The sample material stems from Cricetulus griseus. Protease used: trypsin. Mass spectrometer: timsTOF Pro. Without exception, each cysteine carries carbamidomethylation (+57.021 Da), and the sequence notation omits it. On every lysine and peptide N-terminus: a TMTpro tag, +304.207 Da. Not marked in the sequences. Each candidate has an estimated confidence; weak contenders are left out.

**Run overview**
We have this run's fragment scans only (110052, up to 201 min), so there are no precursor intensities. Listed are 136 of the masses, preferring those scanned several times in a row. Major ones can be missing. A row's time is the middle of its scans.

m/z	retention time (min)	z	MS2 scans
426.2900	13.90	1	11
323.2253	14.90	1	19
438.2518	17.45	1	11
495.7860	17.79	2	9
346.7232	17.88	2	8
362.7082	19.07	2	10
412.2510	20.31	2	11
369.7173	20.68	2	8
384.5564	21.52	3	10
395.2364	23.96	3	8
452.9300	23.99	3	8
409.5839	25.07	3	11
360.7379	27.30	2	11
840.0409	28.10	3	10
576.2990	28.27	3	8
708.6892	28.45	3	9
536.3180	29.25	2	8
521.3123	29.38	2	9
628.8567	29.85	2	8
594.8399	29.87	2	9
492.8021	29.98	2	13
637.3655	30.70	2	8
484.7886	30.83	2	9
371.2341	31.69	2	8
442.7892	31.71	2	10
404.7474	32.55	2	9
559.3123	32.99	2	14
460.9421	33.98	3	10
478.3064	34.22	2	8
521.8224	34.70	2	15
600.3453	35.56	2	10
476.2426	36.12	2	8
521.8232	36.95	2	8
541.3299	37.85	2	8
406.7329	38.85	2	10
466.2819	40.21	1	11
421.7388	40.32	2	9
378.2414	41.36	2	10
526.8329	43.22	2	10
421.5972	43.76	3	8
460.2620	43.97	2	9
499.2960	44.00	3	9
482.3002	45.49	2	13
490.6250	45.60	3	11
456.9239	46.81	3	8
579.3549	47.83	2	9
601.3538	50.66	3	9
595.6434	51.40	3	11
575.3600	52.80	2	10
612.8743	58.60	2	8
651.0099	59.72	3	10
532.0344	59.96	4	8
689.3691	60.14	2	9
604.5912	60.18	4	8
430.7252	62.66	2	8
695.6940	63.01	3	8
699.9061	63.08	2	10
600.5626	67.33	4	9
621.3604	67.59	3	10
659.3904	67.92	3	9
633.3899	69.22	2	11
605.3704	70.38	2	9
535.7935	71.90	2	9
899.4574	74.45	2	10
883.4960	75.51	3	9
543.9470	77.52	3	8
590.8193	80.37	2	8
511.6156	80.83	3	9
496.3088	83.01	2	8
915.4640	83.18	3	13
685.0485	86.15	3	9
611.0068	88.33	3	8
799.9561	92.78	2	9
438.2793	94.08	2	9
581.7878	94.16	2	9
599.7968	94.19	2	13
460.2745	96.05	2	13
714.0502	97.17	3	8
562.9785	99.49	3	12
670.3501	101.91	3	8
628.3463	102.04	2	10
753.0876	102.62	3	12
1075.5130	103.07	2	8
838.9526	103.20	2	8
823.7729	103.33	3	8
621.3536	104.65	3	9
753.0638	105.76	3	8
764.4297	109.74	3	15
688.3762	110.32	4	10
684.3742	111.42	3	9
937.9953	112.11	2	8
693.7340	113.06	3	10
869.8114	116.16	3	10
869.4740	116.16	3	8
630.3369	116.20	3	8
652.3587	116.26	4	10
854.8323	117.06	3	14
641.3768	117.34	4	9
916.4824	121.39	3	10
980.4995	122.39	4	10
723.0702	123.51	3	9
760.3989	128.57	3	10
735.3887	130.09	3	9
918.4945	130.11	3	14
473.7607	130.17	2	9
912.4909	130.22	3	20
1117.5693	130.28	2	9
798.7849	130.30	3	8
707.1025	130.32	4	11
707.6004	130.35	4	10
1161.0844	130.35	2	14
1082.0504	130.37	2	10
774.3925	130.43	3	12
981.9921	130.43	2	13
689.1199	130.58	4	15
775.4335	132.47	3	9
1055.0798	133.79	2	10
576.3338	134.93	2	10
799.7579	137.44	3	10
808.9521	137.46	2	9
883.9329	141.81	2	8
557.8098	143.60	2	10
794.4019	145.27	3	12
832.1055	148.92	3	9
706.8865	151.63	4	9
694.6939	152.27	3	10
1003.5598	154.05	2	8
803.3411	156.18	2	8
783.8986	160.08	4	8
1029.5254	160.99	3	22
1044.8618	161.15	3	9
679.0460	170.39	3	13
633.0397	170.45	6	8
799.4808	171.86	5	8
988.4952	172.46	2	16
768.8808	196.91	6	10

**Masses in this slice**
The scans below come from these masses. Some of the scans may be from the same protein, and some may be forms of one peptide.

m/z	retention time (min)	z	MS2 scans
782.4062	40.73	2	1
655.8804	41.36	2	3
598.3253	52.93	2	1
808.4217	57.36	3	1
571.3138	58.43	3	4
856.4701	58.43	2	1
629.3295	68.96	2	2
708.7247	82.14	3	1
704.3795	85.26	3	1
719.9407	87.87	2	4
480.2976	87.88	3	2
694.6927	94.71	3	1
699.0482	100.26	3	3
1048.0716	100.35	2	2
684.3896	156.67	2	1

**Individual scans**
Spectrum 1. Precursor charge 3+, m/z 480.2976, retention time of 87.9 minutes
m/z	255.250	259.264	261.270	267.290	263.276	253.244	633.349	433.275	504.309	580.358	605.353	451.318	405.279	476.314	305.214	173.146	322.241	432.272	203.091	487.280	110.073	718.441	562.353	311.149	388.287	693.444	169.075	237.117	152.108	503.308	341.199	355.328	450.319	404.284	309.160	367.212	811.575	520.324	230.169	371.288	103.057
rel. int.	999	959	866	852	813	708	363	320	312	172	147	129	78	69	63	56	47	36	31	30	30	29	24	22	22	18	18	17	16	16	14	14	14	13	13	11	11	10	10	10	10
Best candidate: QAELLEK 0.98
Protein: non-specific serine/threonine protein kinase (Srpk1, A0A9J7F0Y2)
Assignments:
305.21	cleaved tag
405.28	a1
433.28	b1
451.32	y1
476.31	a2
487.28	b2-17
504.31	b2
562.35	y2-18
580.36	y2
605.35	a3
633.35	b3
693.44	y3

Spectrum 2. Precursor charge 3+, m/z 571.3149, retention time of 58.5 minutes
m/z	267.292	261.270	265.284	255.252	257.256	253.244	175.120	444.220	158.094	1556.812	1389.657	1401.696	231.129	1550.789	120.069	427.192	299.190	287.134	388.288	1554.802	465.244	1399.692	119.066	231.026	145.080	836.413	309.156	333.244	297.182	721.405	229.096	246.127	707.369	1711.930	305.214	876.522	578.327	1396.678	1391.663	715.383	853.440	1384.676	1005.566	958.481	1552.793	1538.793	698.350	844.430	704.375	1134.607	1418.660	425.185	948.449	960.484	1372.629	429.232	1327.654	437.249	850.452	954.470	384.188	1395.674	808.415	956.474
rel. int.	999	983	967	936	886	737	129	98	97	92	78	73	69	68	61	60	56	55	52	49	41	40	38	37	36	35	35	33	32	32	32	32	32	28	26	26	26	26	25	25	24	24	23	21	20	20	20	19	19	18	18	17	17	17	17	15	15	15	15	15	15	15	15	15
Best candidate: CLEEKPGDR 0.90
Protein: Large ribosomal subunit protein uL2 (Rpl8, A0A8C2QD22)
Assignments:
158.09	y1-17
175.12	y1
305.21	cleaved tag
427.19	y4-17
437.25	a1
444.22	y4
465.24	b1
578.33	b2
707.37	b3
808.42	a4
836.41	b4
876.52	y5
1005.57	y6
1134.61	y7
1711.93	prec

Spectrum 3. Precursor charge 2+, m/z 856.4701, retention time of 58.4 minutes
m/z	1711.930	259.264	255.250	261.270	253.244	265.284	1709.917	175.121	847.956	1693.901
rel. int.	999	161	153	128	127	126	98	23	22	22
Best candidate: CLEEKPGDR 0.60; or anything else 0.40
Protein: Large ribosomal subunit protein uL2 (Rpl8, A0A8C2QD22), if the peptide is right
Assignments:
175.12	y1
847.96	prec-17(2+)
1711.93	prec

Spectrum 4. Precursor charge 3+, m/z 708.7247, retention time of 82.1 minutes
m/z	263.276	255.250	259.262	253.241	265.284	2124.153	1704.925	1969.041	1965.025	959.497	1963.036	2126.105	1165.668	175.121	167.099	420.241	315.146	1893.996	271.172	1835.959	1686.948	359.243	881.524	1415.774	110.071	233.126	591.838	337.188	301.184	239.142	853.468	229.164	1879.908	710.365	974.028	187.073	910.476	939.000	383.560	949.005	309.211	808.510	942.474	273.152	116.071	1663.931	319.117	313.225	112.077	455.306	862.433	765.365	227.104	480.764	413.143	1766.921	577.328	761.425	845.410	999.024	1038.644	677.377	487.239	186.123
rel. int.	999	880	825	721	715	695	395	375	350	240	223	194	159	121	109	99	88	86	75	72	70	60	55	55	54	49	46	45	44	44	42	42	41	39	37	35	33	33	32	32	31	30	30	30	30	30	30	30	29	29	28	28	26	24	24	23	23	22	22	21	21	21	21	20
Best candidate: DPSKEPPYGADALR 0.90
Protein: Isoleucine--tRNA ligase, mitochondrial (Iars2, A0A8C2MXZ6)
Assignments:
175.12	y1
271.17	y2-17
273.15	y5(2+)
359.24	y3
420.24	b1
845.41	y8-17
862.43	y8
910.48	b12-17(2+)
942.47	y9-17
959.50	y9
1165.67	b5
1704.93	y13
2124.15	prec

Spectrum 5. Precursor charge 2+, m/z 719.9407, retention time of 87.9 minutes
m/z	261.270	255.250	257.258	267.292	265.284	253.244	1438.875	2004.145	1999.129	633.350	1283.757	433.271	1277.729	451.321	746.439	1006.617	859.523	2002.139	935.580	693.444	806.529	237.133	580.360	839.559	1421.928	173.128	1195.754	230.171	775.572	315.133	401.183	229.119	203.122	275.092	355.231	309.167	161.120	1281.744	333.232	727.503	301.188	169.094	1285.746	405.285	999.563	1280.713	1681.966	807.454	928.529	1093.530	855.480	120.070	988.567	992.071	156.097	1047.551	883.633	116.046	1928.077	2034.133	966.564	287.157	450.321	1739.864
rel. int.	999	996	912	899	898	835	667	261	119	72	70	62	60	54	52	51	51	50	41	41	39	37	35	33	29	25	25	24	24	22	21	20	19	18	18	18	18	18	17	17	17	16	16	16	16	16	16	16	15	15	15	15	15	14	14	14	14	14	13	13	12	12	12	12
The same neutral mass as scan 1, in a different charge state and at about the same time. Shared peaks include that scan's b1, b3, y1, y2 and y3.
Best candidate: QAELLEK 0.90
Protein: non-specific serine/threonine protein kinase (Srpk1, A0A9J7F0Y2)
Assignments:
405.29	a1
433.27	b1
451.32	y1
580.36	y2
633.35	b3
693.44	y3
746.44	b4
806.53	y4
859.52	b5
935.58	y5
988.57	b6
1006.62	y6
1438.88	prec

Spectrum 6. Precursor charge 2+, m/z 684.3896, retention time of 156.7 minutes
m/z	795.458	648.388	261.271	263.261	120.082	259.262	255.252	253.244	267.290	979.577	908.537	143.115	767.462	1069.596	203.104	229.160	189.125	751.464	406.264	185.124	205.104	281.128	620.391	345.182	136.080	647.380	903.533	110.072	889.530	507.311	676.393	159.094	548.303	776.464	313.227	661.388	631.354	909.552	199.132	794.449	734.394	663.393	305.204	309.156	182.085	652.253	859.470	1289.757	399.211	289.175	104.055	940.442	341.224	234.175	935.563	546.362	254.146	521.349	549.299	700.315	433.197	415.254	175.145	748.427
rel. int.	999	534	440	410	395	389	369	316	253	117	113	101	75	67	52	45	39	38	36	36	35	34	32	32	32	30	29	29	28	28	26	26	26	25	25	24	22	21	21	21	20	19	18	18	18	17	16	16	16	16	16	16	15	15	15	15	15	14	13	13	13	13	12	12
Best candidate: TELFIAAEGI 0.95
Protein: Large ribosomal subunit protein uL2 (Rpl8, A0A8C2QD22)
Assignments:
120.08	imm F
189.13	y2
406.26	b1
507.31	a2
620.39	a3
648.39	b3
767.46	a4
795.46	b4
908.54	b5
979.58	b6

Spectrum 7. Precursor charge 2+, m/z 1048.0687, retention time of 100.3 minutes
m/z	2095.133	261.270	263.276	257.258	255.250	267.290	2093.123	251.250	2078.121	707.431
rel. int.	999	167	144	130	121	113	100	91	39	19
Best candidate: QQPDMELEIQQK 0.60; or anything else 0.40
Protein: Isoleucine--tRNA ligase, mitochondrial (Iars2, A0A8C2MXZ6), if the peptide is right
Assignments:
707.43	y3
2095.13	prec

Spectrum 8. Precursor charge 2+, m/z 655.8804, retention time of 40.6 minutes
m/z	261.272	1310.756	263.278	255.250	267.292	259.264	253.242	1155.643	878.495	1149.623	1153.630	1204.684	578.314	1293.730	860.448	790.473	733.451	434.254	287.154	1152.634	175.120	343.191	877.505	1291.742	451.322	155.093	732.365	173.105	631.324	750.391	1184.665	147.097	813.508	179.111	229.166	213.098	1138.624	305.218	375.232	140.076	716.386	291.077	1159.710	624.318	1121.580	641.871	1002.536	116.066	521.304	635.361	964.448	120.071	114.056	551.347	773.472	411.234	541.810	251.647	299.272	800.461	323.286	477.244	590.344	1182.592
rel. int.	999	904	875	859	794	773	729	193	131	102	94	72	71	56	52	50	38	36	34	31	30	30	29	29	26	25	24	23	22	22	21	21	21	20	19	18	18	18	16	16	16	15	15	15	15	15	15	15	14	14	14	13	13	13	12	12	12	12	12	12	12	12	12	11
Best candidate: ESGPGQK 0.90
Protein: non-specific serine/threonine protein kinase (Srpk1, A0A9J7F0Y2)
Assignments:
434.25	b1
451.32	y1
578.31	b3
733.45	y4
790.47	y5
860.45	b6
877.51	y6
1310.76	prec

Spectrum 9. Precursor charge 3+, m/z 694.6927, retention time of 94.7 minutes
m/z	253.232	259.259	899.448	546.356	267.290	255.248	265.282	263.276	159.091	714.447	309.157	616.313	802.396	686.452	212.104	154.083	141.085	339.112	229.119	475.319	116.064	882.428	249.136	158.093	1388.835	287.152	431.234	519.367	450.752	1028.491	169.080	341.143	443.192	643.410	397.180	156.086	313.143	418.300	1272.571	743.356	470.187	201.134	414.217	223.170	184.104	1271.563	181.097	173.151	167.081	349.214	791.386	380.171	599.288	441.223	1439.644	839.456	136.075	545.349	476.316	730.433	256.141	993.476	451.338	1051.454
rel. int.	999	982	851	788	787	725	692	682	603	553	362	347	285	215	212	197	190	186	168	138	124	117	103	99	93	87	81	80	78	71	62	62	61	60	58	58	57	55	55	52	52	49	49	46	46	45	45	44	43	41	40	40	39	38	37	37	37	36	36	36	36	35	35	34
Best candidate: LGAPAPGGEEPWGQQQR 0.99
Protein: Hexamethylene bis-acetamide inducible 1 (Hexim1, G3HLM6)
Assignments:
158.09	y1-17
159.09	imm W
212.10	internal PGG
341.14	internal PGGE
418.30	b1
431.23	y3
470.19	internal PGGEE
475.32	b2
546.36	b3
599.29	y5-17
616.31	y5
643.41	b4
686.45	a5
714.45	b5
802.40	y6
882.43	y7-17
899.45	y7
1028.49	y8
1271.56	y11
1272.57	y11 M+1

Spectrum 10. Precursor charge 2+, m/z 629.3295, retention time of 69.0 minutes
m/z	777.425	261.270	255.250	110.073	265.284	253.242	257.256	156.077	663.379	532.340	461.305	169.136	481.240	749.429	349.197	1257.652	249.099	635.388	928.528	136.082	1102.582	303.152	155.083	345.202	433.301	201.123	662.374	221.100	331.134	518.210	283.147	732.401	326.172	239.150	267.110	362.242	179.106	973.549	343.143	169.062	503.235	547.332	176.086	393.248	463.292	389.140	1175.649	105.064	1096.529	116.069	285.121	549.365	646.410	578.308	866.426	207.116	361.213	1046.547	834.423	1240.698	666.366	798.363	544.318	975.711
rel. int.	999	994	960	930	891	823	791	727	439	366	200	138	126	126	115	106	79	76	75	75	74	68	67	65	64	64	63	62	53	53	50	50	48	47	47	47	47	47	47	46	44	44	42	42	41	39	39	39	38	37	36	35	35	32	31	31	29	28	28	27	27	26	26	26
Best candidate: GVAMNPVEH 0.99
Protein: Large ribosomal subunit protein uL2 (Rpl8, A0A8C2QD22)
Assignments:
110.07	imm H
156.08	y1
267.11	y2-18
285.12	y2
326.17	internal PVE
343.14	internal MNP
362.24	b1
433.30	a2
461.31	b2
481.24	y4
532.34	b3
635.39	a4
663.38	b4
749.43	a5
777.43	b5
973.55	b7
1102.58	b8
1257.65	prec

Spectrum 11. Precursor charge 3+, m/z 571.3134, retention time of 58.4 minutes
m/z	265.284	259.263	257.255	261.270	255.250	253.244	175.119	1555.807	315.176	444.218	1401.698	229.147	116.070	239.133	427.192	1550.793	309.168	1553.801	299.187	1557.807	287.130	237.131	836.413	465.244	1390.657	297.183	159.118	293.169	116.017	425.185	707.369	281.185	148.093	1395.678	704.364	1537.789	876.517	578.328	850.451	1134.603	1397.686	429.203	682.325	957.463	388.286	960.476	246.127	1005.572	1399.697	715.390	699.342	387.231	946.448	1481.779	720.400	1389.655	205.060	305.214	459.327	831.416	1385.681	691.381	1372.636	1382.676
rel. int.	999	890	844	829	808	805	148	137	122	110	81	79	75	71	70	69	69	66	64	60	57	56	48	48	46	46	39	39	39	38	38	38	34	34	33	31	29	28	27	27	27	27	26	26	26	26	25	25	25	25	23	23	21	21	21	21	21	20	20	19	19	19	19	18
The same precursor as scan 2 and at about the same time. The peaks in common include scan 2's b2, b3, b4, y1, y4, y5, y6 and y7.
Best candidate: CLEEKPGDR 0.90
Protein: Large ribosomal subunit protein uL2 (Rpl8, A0A8C2QD22)
Assignments:
175.12	y1
305.21	cleaved tag
427.19	y4-17
444.22	y4
465.24	b1
578.33	b2
707.37	b3
836.41	b4
876.52	y5
1005.57	y6
1134.60	y7

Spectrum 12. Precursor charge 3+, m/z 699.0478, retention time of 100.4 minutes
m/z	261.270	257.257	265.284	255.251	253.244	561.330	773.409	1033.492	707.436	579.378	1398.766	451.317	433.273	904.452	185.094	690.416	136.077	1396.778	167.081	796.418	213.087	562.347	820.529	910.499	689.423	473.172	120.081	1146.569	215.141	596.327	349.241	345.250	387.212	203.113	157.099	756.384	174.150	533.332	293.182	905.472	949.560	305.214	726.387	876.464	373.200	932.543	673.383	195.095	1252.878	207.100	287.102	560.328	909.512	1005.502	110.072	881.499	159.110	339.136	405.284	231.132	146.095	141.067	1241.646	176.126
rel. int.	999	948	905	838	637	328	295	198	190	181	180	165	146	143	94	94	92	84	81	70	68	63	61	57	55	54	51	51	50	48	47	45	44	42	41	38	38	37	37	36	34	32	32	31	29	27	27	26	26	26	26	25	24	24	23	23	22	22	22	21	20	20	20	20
Best candidate: QQPDMELEIQQK 0.99
Protein: Isoleucine--tRNA ligase, mitochondrial (Iars2, A0A8C2MXZ6)
Assignments:
305.21	cleaved tag
433.27	b1
451.32	y1
473.17	internal PDME
533.33	a2
561.33	b2
562.35	y2-17
579.38	y2
689.42	y3-18
690.42	y3-17
707.44	y3
756.38	b4-17
773.41	b4
904.45	b5
932.54	y5-17
949.56	y5
1005.50	a6
1033.49	b6
1146.57	b7

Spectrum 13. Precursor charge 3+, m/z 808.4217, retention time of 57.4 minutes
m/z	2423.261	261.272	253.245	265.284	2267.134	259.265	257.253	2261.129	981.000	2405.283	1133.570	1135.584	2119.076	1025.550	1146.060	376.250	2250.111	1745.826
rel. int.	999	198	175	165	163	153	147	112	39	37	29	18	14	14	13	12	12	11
Best candidate: ASPQSGCRPGQEGEGGLK 0.60; or anything else 0.40
Protein: Hexamethylene bis-acetamide inducible 1 (Hexim1, G3HLM6), if the peptide is right
Assignments:
376.25	b1
981.00	y16(2+)
1745.83	b14
2423.26	prec

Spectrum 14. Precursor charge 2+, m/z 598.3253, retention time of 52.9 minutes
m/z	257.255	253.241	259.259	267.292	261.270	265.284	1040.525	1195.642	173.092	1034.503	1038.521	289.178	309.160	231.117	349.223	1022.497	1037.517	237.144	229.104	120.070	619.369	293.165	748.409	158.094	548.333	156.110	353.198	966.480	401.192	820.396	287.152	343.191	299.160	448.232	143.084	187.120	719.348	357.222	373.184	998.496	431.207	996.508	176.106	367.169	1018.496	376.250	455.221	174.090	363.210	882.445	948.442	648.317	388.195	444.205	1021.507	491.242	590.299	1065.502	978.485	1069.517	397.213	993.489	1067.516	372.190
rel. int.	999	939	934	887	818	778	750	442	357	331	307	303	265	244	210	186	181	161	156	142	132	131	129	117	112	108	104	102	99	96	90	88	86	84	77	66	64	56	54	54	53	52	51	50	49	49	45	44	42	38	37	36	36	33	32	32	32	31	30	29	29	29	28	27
Best candidate: ATAAECLR 0.90
Protein: non-specific serine/threonine protein kinase (Srpk1, A0A9J7F0Y2)
Assignments:
158.09	y1-17
376.25	b1
431.21	y3-17
448.23	y3
548.33	b3
619.37	b4
648.32	y5
719.35	y6
748.41	b5
820.40	y7
1195.64	prec

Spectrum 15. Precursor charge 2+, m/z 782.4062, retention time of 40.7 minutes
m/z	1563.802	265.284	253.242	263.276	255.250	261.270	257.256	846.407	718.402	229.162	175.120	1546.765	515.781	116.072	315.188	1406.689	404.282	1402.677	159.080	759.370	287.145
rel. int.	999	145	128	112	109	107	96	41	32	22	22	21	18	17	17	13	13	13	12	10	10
Best candidate: VAGADSPQSSANR 0.90
Protein: Isoleucine--tRNA ligase, mitochondrial (Iars2, A0A8C2MXZ6)
Assignments:
175.12	y1
404.28	b1
718.40	b5
759.37	y7
846.41	y8
1563.80	prec

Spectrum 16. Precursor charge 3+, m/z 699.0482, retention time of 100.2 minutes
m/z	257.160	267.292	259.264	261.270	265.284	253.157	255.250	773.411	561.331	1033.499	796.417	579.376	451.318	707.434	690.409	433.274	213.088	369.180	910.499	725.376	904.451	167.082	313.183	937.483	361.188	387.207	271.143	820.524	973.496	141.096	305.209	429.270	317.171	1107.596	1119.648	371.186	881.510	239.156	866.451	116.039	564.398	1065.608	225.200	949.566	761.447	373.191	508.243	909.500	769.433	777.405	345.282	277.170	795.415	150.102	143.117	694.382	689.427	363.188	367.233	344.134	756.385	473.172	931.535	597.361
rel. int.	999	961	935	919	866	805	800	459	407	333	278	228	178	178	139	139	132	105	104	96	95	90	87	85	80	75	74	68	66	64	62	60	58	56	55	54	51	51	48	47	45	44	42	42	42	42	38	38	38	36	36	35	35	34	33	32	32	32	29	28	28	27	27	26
Same precursor as scan 12 and at about the same time. Recurring here: scan 12's b2, b4, b5, b6, y1, y2, y3 and y5.
Best candidate: QQPDMELEIQQK 0.99
Protein: Isoleucine--tRNA ligase, mitochondrial (Iars2, A0A8C2MXZ6)
Assignments:
433.27	b1
451.32	y1
473.17	internal PDME
561.33	b2
579.38	y2
689.43	y3-18
690.41	y3-17
707.43	y3
756.39	b4-17
773.41	b4
820.52	y4
904.45	b5
931.54	y5-18
949.57	y5
1033.50	b6

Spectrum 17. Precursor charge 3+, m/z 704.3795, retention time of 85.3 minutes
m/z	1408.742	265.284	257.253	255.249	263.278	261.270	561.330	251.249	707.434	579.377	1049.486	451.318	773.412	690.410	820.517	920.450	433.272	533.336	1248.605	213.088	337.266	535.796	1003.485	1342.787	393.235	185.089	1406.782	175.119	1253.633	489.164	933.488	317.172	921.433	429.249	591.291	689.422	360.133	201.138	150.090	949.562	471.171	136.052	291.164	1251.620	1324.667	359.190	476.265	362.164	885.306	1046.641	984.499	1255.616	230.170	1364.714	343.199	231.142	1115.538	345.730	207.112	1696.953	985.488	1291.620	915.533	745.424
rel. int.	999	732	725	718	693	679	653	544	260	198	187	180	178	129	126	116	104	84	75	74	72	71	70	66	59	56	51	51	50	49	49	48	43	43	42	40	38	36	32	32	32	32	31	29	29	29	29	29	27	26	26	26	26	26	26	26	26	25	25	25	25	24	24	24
Compared with scan 16, this peptide measures about 15.99 Da heavier. The peaks in common include that scan's b1, b2, b4, y1, y2, y3, y4 and y5. Shifted by that mass: scan 16's b5 to 920.45, b6 to 1049.49.
Best candidate: QQPDM(+15.99)ELEIQQK 0.99
Protein: Isoleucine--tRNA ligase, mitochondrial (Iars2, A0A8C2MXZ6)
Assignments:
433.27	b1
451.32	y1
489.16	internal PDM(+15.99)E
533.34	a2
561.33	b2
579.38	y2
689.42	y3-18
690.41	y3-17
707.43	y3
773.41	b4
820.52	y4
920.45	b5
949.56	y5
985.49	b6-64
1049.49	b6
1291.62	b8
Further peaks fit a co-eluting peptide: TPVSEDMLGR, 2+, precursor 704.87. Ions: y1 175.12, y4 476.27, y5 591.29, b6 933.49, y9 1003.49

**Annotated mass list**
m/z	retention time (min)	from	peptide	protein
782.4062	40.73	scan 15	VAGADSPQSSANR	Iars2
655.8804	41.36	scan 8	ESGPGQK	Srpk1
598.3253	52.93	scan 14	ATAAECLR	Srpk1
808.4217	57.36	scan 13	ASPQSGCRPGQEGEGGLK (uncertain)	Hexim1, if the peptide is right
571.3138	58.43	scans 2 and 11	CLEEKPGDR	Rpl8
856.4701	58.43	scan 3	CLEEKPGDR (uncertain)	Rpl8, if the peptide is right
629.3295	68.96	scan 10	GVAMNPVEH	Rpl8
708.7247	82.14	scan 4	DPSKEPPYGADALR	Iars2
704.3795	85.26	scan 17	QQPDM(+15.99)ELEIQQK	Iars2
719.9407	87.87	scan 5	QAELLEK	Srpk1
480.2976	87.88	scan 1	QAELLEK	Srpk1
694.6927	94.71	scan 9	LGAPAPGGEEPWGQQQR	Hexim1
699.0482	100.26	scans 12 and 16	QQPDMELEIQQK	Iars2
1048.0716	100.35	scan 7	QQPDMELEIQQK (uncertain)	Iars2, if the peptide is right
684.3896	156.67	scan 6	TELFIAAEGI	Rpl8

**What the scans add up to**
- Scans 1, 5, 8 and 14: 3 peptides of non-specific serine/threonine protein kinase (Srpk1, A0A9J7F0Y2). These scans cover residues 330-336, 347-353 and 688-695 of its 701 residues.
- Scans 2, 6, 10 and 11: 3 peptides of Large ribosomal subunit protein uL2 (Rpl8, A0A8C2QD22). These scans cover residues 73-82, 115-123 and 208-216 of its 264 residues. Scan 3 may belong here too.
- Scans 4, 12, 15, 16 and 17: 3 peptides of Isoleucine--tRNA ligase, mitochondrial (Iars2, A0A8C2MXZ6). These scans cover residues 45-57, 79-90 and 684-697 of its 1012 residues. Scan 7 may belong here too.